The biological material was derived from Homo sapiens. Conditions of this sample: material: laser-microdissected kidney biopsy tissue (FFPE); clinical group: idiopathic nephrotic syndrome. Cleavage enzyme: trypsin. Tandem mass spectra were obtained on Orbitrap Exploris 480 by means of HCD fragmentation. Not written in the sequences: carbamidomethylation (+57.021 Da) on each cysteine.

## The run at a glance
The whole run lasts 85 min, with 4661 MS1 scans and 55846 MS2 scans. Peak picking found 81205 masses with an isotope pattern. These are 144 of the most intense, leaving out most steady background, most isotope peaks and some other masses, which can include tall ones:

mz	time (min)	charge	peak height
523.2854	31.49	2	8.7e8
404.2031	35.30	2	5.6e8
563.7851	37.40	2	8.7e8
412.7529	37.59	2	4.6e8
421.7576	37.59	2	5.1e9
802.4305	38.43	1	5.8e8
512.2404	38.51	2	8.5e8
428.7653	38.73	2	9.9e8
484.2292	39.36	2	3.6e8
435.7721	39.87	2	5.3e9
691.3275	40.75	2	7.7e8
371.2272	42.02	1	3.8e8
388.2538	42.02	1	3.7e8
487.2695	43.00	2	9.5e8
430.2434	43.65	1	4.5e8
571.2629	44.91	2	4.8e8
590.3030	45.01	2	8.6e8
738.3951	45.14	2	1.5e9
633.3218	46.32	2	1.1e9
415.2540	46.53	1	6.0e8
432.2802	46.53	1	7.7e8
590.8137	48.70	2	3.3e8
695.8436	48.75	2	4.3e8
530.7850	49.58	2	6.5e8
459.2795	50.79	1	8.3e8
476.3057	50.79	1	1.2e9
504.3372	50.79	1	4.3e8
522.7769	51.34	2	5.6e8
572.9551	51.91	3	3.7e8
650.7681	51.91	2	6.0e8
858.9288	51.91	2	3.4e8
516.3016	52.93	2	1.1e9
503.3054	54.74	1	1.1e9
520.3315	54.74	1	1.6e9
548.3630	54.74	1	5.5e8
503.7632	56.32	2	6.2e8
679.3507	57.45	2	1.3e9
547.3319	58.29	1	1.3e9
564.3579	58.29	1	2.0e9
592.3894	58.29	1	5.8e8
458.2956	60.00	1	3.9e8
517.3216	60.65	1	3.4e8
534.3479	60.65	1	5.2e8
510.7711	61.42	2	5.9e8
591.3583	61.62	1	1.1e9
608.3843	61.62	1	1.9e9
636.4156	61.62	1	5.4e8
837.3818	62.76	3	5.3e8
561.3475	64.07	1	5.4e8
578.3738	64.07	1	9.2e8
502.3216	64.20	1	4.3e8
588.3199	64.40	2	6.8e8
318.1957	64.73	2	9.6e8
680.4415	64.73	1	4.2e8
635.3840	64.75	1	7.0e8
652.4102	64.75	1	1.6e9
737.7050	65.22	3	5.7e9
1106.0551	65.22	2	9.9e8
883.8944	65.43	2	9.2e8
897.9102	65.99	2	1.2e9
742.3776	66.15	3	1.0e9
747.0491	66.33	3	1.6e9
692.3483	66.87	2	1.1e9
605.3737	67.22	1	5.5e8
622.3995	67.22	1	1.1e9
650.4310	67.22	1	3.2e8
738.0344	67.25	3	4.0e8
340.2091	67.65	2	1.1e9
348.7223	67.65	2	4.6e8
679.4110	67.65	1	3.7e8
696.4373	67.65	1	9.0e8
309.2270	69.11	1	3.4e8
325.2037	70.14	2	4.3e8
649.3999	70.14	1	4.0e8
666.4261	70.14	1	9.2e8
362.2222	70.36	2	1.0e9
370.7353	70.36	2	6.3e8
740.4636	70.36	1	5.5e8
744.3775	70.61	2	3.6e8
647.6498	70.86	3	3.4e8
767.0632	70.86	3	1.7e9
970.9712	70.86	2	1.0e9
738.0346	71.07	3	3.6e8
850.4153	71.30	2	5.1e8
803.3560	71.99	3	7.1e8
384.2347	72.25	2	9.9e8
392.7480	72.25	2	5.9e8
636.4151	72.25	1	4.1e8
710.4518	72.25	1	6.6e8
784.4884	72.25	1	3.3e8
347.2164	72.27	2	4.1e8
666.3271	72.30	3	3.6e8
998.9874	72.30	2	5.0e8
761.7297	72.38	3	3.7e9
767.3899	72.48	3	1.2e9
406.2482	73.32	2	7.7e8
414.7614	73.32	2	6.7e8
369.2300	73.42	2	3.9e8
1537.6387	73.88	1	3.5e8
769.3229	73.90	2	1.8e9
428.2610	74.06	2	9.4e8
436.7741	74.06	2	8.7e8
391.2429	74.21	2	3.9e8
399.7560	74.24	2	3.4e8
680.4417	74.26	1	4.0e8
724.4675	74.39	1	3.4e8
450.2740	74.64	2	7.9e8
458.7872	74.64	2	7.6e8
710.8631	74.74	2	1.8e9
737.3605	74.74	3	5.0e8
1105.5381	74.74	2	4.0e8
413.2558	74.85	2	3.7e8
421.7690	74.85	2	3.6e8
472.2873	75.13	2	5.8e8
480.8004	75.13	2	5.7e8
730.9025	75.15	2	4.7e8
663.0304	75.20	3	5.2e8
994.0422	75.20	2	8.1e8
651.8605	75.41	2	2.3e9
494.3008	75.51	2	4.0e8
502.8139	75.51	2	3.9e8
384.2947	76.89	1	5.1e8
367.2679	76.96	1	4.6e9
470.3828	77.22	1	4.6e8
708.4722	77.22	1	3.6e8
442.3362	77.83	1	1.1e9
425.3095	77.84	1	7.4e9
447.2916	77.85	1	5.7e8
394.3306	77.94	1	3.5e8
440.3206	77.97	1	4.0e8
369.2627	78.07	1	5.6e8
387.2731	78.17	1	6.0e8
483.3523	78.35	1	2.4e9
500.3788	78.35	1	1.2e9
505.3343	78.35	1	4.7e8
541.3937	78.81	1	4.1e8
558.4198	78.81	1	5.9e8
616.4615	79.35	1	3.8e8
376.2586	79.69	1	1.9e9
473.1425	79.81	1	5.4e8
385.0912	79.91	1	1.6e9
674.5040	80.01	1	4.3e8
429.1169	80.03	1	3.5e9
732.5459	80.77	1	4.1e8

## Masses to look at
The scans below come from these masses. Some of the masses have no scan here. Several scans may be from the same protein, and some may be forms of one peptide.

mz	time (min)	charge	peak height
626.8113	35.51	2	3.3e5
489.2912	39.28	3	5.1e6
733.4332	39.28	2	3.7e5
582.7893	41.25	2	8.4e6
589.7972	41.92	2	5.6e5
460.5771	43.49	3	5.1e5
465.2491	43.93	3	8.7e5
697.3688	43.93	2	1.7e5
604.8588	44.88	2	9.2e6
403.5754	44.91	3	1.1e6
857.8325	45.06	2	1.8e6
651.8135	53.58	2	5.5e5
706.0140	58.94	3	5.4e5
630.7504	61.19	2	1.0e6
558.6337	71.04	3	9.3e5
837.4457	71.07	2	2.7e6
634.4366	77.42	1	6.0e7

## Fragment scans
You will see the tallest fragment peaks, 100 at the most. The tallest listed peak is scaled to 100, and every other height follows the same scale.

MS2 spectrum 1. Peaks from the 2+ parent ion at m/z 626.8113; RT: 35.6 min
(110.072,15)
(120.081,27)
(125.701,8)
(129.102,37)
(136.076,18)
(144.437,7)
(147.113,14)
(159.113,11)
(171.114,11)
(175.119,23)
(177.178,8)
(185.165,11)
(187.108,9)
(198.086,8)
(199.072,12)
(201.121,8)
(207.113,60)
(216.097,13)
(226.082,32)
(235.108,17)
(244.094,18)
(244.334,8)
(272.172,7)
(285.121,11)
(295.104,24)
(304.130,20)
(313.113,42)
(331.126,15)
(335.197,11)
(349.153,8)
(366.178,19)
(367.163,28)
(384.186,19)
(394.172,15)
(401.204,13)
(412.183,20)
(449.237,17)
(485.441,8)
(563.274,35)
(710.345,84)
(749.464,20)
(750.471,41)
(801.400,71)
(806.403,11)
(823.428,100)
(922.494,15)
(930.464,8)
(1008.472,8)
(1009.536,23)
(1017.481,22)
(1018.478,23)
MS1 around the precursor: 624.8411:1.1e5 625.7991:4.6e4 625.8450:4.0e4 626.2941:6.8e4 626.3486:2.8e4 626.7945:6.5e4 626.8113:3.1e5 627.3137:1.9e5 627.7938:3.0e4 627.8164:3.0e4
Peak annotations: 147.11 y1; 335.20 y3; 449.24 y4; 563.27 y5; 710.35 y6; 823.43 y7; 922.49 y8; 1009.54 y9; 244.09 b2; 331.13 b3; 129.10 y1-H2O; 806.40 y7-NH3; 226.08 b2-H2O; 313.11 b3-H2O; 412.18 b4-H2O; 216.10 a2; 159.11 int SV-CO; 187.11 int SV; 120.08 imm. F
First choice: ENSVIFNNTSK [very strong]
Protein: Flavin-containing monooxygenase 1 (FMO1, Q01740)

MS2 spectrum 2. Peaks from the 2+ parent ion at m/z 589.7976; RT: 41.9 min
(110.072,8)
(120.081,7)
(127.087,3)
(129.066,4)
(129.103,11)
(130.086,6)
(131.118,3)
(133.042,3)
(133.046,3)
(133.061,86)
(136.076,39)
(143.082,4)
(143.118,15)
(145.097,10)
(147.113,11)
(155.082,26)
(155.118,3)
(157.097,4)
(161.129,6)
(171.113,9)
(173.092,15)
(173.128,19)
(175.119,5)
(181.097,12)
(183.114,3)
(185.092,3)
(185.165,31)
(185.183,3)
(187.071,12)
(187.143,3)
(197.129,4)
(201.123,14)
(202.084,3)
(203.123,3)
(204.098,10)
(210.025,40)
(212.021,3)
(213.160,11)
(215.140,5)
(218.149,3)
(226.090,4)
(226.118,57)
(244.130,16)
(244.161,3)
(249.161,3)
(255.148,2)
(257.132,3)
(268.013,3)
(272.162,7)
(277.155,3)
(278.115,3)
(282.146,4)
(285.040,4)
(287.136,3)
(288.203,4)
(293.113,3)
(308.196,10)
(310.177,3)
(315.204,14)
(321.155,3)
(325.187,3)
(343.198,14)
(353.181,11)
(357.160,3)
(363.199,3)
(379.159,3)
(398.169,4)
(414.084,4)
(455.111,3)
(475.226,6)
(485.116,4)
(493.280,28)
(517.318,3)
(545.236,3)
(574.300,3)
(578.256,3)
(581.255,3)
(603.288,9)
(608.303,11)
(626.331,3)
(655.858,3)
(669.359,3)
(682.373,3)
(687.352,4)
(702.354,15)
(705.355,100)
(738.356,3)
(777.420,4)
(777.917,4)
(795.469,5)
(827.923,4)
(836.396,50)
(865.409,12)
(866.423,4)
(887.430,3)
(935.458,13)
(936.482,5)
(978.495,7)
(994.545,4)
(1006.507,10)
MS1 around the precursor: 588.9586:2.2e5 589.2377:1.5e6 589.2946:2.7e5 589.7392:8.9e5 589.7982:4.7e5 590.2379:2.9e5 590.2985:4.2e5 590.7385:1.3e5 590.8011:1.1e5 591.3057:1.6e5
Peak annotations: -
First choice: unidentified

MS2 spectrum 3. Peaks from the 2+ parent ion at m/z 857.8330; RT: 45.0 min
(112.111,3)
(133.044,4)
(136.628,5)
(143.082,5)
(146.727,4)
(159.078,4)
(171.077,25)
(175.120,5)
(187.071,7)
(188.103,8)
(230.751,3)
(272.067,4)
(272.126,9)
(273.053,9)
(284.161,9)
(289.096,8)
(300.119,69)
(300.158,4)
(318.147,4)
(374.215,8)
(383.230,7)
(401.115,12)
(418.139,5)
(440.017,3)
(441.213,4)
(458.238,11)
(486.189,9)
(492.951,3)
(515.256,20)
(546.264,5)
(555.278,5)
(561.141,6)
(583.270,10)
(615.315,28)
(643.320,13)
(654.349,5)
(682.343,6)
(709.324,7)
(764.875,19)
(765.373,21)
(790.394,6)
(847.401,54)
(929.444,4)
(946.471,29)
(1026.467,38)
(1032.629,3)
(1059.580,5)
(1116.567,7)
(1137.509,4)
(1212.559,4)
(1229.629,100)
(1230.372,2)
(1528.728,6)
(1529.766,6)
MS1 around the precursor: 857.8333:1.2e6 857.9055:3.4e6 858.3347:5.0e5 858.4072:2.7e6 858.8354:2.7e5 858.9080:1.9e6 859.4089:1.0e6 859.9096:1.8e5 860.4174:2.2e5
Peak annotations: -
First choice: no peptide assigned

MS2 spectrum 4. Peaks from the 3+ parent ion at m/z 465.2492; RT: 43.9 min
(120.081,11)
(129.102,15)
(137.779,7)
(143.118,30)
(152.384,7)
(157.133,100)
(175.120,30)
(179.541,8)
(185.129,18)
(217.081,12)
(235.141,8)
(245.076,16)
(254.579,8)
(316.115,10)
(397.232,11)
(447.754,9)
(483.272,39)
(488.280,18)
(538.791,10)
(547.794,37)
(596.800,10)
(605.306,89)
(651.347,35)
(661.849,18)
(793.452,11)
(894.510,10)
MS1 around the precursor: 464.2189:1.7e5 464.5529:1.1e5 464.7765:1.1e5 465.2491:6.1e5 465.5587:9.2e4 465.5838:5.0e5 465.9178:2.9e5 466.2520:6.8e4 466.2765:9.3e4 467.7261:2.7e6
Peak annotations: 175.12 y1; 488.28 y4; 651.35 y5; 793.45 y6; 397.23 y6++; 894.51 y7; 447.75 y7++; 483.27 y8++; 547.79 y9++; 605.31 y10++; 661.85 y11++; 185.13 b2; 538.79 y9-H2O++; 596.80 y10-NH3++; 157.13 a2; 217.08 int DE-CO; 245.08 int DE; 316.12 int DEA
First choice: ALDEATK[+14.0157]YALER [strong]
Protein: Medium-chain specific acyl-CoA dehydrogenase, mitochondrial (ACADM, P11310)

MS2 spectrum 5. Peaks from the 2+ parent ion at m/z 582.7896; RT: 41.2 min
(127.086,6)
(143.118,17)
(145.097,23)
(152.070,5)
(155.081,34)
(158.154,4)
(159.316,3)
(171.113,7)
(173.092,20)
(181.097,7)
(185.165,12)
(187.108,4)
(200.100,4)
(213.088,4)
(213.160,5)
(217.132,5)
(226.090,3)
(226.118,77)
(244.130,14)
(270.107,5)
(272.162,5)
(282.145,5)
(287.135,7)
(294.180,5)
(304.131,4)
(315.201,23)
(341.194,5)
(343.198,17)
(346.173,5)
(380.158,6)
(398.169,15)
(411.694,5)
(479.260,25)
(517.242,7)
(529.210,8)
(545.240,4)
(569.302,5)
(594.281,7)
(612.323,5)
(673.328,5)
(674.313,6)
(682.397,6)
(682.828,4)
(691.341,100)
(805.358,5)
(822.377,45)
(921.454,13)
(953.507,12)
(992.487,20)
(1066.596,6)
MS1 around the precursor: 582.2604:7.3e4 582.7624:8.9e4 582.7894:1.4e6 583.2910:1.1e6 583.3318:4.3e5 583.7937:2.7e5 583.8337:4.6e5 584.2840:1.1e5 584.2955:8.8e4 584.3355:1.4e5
Peak annotations: 294.18 y2; 479.26 y4; 594.28 y5; 691.34 y6; 346.17 y6++; 822.38 y7; 411.69 y7++; 921.45 y8; 992.49 y9; 173.09 b2; 244.13 b3; 343.20 b4; 673.33 y6-H2O; 674.31 y6-NH3; 805.36 y7-NH3; 155.08 b2-H2O; 226.12 b3-H2O; 145.10 a2; 315.20 a4; 143.12 int AV-CO; 171.11 int AV; 213.09 int PD; 270.11 int PDG; 272.16 int TAV; 398.17 int PDGQ
First choice: ATAVMPDGQFK [very strong]
Protein: Peroxiredoxin-1 (PRDX1, Q06830)

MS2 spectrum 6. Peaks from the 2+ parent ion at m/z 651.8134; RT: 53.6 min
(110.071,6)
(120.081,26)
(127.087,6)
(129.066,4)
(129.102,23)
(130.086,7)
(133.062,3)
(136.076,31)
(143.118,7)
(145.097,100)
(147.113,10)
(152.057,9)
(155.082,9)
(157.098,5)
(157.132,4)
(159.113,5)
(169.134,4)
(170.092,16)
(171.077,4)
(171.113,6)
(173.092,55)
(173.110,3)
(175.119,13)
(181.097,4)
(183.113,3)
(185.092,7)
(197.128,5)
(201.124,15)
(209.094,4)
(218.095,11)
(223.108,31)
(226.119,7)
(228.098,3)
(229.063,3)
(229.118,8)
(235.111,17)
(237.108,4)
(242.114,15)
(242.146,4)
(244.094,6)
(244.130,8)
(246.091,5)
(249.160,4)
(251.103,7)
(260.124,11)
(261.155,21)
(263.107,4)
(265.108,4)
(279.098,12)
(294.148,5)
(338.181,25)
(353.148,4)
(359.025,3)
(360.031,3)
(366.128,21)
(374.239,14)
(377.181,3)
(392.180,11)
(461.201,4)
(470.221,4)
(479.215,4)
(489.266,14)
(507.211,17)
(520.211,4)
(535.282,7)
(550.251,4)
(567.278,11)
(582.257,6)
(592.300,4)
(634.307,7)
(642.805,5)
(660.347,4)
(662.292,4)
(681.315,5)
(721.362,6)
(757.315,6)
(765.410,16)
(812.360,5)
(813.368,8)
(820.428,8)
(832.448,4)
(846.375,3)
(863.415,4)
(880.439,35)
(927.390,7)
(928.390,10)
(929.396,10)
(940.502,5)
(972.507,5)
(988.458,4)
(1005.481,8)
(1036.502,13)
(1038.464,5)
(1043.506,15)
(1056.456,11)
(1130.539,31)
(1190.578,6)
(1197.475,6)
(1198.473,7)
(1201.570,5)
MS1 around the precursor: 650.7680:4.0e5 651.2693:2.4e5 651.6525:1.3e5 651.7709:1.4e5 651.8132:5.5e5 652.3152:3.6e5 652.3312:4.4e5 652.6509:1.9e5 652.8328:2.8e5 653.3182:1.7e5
Peak annotations: 147.11 y1; 261.16 y2; 374.24 y3; 489.27 y4; 765.41 y6; 880.44 y7; 1043.51 y8; 1130.54 y9; 1201.57 y10; 173.09 b2; 260.12 b3; 929.40 b8; 129.10 y1-H2O; 130.09 y1-NH3; 244.13 y2-NH3; 863.42 y7-NH3; 155.08 b2-H2O; 242.11 b3-H2O; 520.21 b5-H2O; 145.10 a2; 642.81 p-H2O++; 201.12 int DI-CO; 223.11 int SY-CO; 229.12 int DI; 251.10 int SY; 279.10 int YD; 366.13 int SYD; 392.18 int YDI; 479.22 int SYDI; 507.21 int DIYD; 136.08 imm. Y
First choice: TASYDIYDLNK [very strong]
Protein: Dipeptidyl peptidase 4 (DPP4, P27487)

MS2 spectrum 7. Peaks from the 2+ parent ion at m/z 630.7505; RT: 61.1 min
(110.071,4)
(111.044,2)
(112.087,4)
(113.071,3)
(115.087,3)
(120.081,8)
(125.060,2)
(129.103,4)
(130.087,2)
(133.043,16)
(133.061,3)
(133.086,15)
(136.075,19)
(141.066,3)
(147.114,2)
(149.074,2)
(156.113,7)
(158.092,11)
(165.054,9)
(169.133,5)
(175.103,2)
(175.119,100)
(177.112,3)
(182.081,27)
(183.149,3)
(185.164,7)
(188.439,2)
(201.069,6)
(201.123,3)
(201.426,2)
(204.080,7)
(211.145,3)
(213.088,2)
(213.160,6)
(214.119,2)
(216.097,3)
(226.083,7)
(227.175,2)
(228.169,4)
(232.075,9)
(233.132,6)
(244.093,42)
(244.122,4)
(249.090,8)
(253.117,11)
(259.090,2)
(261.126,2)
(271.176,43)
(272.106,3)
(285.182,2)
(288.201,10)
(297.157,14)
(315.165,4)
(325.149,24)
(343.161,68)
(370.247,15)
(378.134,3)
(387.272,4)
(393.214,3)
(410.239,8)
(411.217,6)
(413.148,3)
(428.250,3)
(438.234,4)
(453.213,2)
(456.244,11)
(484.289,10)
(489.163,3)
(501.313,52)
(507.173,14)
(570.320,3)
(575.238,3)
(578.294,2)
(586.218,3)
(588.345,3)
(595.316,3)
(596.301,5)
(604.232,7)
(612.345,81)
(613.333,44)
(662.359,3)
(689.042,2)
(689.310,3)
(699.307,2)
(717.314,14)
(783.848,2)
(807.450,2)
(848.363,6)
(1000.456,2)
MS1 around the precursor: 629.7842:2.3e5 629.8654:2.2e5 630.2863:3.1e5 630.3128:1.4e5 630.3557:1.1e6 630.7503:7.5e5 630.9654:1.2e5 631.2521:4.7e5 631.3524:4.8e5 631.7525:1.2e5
Peak annotations: 182.08 y1; 253.12 y2; 413.15 y3; 249.09 b2; 378.13 b3; 507.17 b4; 604.23 b5; 717.31 b6; 848.36 b7; 489.16 b4-H2O; 586.22 b5-H2O; 699.31 b6-H2O; 133.04 imm. C(cam); 136.08 imm. Y
First choice: M[+15.9949]TEEPLMCAY [strong]
Protein: Medium-chain specific acyl-CoA dehydrogenase, mitochondrial (ACADM, P11310)

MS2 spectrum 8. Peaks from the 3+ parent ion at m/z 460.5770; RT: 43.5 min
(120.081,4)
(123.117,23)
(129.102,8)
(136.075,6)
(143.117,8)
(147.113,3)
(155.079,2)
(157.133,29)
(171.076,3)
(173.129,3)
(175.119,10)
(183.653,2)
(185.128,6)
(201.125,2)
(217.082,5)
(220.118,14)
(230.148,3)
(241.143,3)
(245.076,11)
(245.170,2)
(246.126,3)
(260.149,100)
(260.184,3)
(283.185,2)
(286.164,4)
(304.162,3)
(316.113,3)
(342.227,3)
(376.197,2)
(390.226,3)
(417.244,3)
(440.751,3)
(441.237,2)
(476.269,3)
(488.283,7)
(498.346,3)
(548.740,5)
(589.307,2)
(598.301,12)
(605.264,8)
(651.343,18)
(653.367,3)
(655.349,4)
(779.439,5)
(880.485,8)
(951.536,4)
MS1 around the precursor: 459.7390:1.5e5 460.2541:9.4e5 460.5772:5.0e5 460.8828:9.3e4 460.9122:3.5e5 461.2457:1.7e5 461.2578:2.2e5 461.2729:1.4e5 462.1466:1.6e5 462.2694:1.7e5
Compared with scan 4, the neutral mass is about 14.02 Da lighter. The peaks in common include scan 4's b2, y1, y4 and y5. Moved by the same mass, divided by the ion's charge: that scan's y6 to 779.44, y6++ to 390.23, y7 to 880.49, y7++ to 440.75, y8++ to 476.27.
Peak annotations: 175.12 y1; 304.16 y2; 417.24 y3; 488.28 y4; 651.34 y5; 779.44 y6; 390.23 y6++; 880.49 y7; 440.75 y7++; 951.54 y8; 476.27 y8++; 598.30 y10++; 185.13 b2; 589.31 y10-H2O++; 157.13 a2; 316.11 int DEA; 136.08 imm. Y
First choice: ALDEATKYALER [very strong]
Protein: Medium-chain specific acyl-CoA dehydrogenase, mitochondrial (ACADM, P11310)

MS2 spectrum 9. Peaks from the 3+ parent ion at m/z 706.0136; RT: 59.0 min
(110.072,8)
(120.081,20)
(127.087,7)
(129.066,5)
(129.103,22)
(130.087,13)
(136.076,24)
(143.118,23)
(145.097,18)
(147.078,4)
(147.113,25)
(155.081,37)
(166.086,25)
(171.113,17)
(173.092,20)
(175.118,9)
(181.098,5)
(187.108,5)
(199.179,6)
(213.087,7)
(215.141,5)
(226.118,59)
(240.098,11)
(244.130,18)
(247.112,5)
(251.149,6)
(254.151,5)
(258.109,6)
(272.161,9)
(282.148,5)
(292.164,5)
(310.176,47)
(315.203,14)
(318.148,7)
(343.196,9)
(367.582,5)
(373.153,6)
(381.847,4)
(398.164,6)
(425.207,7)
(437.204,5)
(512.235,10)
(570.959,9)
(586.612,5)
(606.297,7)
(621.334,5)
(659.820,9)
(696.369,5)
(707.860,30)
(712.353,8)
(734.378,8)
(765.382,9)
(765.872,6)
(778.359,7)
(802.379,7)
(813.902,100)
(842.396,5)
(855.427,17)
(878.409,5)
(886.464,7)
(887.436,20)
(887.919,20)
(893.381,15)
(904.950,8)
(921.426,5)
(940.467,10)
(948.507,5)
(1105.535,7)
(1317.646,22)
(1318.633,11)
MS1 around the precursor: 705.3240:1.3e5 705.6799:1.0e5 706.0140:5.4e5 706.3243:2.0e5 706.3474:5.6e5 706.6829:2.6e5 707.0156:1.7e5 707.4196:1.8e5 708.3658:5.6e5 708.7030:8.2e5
Relative to scan 5, the neutral mass is about 951.45 Da heavier. The peaks in common include that scan's b2, b3 and b4. Moved by the same mass, divided by the ion's charge: that scan's y7++ to 887.44 (y15++ here).
Peak annotations: 147.11 y1; 310.18 y2; 425.21 y3; 512.24 y4; 712.35 y6; 940.47 y8; 707.86 y12++; 765.38 y13++; 813.90 y14++; 887.44 y15++; 173.09 b2; 244.13 b3; 343.20 b4; 129.10 y1-H2O; 130.09 y1-NH3; 292.16 y2-H2O; 147.08 y2-NH3++; 855.43 y15-CH4SO++; 878.41 y15-H2O++; 155.08 b2-H2O; 226.12 b3-H2O; 145.10 a2; 315.20 a4; 143.12 int AV-CO; 171.11 int AV; 213.09 int PD; 247.11 int VM[+15.9949]; 254.15 int TAV-H2O; 272.16 int TAV; 318.15 int AVM[+15.9949]; 398.16 int PDGQ; 120.08 imm. F; 136.08 imm. Y
First choice: ATAVM[+15.9949]PDGQFK[+14.0157]DISLSDYK [moderate]
Protein: Peroxiredoxin-1 (PRDX1, Q06830), if the peptide is right

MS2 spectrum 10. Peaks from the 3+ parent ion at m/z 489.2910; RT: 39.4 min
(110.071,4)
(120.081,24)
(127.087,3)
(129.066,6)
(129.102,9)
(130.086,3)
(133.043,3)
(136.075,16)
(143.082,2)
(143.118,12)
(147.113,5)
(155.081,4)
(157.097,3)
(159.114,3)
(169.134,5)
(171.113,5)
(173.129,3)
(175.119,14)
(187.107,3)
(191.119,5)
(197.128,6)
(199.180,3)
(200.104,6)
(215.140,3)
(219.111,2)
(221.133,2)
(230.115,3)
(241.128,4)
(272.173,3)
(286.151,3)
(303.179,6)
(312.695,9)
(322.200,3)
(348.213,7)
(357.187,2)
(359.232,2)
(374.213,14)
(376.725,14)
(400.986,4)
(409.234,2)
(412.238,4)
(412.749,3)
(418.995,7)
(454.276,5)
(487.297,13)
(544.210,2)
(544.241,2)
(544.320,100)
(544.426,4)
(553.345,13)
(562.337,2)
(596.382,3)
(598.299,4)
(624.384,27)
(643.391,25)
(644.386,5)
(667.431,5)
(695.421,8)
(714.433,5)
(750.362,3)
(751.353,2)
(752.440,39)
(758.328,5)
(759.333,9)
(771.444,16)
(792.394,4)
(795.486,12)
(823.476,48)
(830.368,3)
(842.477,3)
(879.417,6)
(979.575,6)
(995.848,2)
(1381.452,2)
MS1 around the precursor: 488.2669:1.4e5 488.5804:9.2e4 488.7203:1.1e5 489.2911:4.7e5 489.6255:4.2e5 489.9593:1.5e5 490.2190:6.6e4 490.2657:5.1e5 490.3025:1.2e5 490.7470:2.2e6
Peak annotations: 175.12 y1; 303.18 y2; 374.21 y3; 487.30 y4; 544.32 y5; 643.39 y6; 322.20 y6++; 714.43 y7; 771.44 y8; 842.48 y9; 454.28 b4; 553.35 b5; 624.38 b6; 312.70 b6++; 695.42 b7; 348.21 b7++; 752.44 b8; 376.73 b8++; 823.48 b9; 412.24 b9++; 979.58 b11; 286.15 y2-NH3; 357.19 y3-NH3; 241.13 b2-NH3; 795.49 a9; 129.07 int AG; 129.10 int VG-CO; 143.08 int AA; 143.12 int VA-CO; 157.10 int VG; 169.13 int PV-CO; 171.11 int VA; 197.13 int PV; 200.10 int AQ
First choice: TRPVVAAGAVGLAQR [very strong]
Protein: Medium-chain specific acyl-CoA dehydrogenase, mitochondrial (ACADM, P11310)

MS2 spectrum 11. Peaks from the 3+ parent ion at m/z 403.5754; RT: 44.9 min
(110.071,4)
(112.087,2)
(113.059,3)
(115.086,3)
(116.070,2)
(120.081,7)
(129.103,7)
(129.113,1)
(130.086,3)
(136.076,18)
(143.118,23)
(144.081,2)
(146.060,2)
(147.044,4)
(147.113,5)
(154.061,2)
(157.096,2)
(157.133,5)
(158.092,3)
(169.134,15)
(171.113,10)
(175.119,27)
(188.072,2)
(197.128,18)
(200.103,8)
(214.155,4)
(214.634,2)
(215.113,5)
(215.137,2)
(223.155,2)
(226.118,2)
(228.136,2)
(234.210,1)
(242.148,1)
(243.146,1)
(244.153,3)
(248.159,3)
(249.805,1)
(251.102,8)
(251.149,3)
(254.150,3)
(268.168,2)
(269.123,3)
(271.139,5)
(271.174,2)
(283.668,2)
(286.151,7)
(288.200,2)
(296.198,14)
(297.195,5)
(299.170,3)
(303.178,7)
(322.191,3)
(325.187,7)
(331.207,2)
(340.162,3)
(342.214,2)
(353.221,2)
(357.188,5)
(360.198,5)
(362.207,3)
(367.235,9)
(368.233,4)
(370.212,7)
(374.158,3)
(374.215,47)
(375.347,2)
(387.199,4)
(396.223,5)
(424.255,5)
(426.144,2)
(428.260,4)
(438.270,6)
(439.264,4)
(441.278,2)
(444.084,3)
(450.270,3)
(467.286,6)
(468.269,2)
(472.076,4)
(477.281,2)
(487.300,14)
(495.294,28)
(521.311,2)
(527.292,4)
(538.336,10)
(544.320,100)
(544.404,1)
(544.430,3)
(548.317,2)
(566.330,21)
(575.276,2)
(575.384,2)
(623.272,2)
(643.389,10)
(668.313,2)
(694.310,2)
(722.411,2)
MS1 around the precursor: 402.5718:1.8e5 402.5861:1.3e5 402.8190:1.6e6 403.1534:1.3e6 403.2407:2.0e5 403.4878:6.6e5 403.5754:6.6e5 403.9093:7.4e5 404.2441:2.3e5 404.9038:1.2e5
Relative to scan 10, this peptide measures about 257.15 Da lighter. Shared peaks include that scan's y1, y2, y3, y4, y5 and y6. Moved by the same mass: scan 10's b4 to 197.13 (b2 here), b5 to 296.20 (b3 here), b6 to 367.24 (b4 here), b7 to 438.27 (b5 here), b8 to 495.29 (b6 here).
Peak annotations: 175.12 y1; 303.18 y2; 374.22 y3; 487.30 y4; 244.15 y4++; 544.32 y5; 643.39 y6; 197.13 b2; 296.20 b3; 367.24 b4; 438.27 b5; 495.29 b6; 566.33 b7; 158.09 y1-NH3; 286.15 y2-NH3; 357.19 y3-NH3; 527.29 y5-NH3; 477.28 b6-H2O; 548.32 b7-H2O; 169.13 a2; 538.34 a7; 129.10 int VG-CO; 143.12 int VA-CO; 157.10 int VG; 171.11 int VA; 200.10 int AQ; 228.14 int GAV; 242.15 int VAA; 271.14 int AAGA; 299.17 int VAAG; 112.09 imm. R-NH3; 129.11 imm. R
First choice: PVVAAGAVGLAQR [very strong]
Protein: Medium-chain specific acyl-CoA dehydrogenase, mitochondrial (ACADM, P11310)

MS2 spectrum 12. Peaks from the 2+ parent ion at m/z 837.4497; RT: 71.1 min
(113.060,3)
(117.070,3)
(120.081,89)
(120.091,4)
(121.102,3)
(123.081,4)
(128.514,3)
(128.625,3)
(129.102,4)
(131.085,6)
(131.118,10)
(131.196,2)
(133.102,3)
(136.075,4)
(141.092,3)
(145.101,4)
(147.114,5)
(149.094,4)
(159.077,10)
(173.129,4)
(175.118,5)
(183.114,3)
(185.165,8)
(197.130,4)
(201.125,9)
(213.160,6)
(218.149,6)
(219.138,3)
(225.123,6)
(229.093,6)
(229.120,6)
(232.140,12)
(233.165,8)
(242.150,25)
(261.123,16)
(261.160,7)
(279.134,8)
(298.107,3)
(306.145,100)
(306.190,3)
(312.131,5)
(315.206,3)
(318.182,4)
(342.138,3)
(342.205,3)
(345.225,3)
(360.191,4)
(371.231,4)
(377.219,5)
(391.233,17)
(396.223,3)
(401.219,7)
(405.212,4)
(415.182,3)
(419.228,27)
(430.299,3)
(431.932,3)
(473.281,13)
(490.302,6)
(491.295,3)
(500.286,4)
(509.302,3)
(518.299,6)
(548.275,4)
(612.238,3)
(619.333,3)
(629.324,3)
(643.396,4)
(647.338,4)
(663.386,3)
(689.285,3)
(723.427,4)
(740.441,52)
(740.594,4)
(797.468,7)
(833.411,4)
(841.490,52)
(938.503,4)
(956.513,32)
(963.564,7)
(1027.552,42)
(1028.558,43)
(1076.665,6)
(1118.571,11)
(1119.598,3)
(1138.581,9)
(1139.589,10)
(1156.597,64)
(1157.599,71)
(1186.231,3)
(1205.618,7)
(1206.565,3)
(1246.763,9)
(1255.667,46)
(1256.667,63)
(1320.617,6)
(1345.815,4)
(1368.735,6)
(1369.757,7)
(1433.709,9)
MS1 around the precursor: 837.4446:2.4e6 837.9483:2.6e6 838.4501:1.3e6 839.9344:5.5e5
Peak annotations: 175.12 y1; 232.14 y2; 345.23 y3; 473.28 y4; 643.40 y6; 740.44 y7; 841.49 y8; 956.51 y9; 1027.55 y10; 1156.60 y11; 1255.67 y12; 1368.74 y13; 159.08 b2; 306.15 b3; 419.23 b4; 518.30 b5; 647.34 b6; 833.41 b8; 723.43 y7-NH3; 938.50 y9-H2O; 1138.58 y11-H2O; 619.33 y12-H2O++; 401.22 b4-H2O; 500.29 b5-H2O; 629.32 b6-H2O; 391.23 a4; 490.30 a5; 185.17 int IV-CO; 201.13 int VE-CO; 213.16 int IV; 229.12 int VE; 233.17 int FI-CO; 242.15 int IQ; 261.16 int FI; 318.18 int GFI; 342.21 int IVE; 396.22 int PGIQ; 415.18 int VEAD; 120.08 imm. F; 1028.56 y10 iso1; 1139.59 y11-H2O iso1; 1157.60 y11 iso1; 1256.67 y12 iso1
First choice: TGFIVEADTPGIQIGR [very strong]
Protein: Medium-chain specific acyl-CoA dehydrogenase, mitochondrial (ACADM, P11310)

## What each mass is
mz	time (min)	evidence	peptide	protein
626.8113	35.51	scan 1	ENSVIFNNTSK	FMO1
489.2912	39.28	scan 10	TRPVVAAGAVGLAQR	ACADM
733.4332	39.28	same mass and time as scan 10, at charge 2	TRPVVAAGAVGLAQR	ACADM
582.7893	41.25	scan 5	ATAVMPDGQFK	PRDX1
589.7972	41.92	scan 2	no label	-
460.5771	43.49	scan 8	ALDEATKYALER	ACADM
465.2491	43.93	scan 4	ALDEATK[+14.0157]YALER	ACADM
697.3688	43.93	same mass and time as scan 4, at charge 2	ALDEATK[+14.0157]YALER	ACADM
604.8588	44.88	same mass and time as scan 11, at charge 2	PVVAAGAVGLAQR	ACADM
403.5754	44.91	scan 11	PVVAAGAVGLAQR	ACADM
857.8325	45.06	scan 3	no label	-
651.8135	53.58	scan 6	TASYDIYDLNK	DPP4
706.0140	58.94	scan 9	ATAVM[+15.9949]PDGQFK[+14.0157]DISLSDYK (uncertain)	PRDX1, if the peptide is right
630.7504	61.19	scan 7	M[+15.9949]TEEPLMCAY	ACADM
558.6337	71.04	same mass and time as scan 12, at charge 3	TGFIVEADTPGIQIGR	ACADM
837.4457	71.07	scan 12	TGFIVEADTPGIQIGR	ACADM
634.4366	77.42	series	probably an ethoxylated polymer, in a series with steps of C2H4O	-

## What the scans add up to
- Scans 4, 7, 8, 10, 11 and 12: 5 peptides of Medium-chain specific acyl-CoA dehydrogenase, mitochondrial (ACADM, P11310). These scans cover residues 149-158, 220-235 and 280-306 of its 421 residues.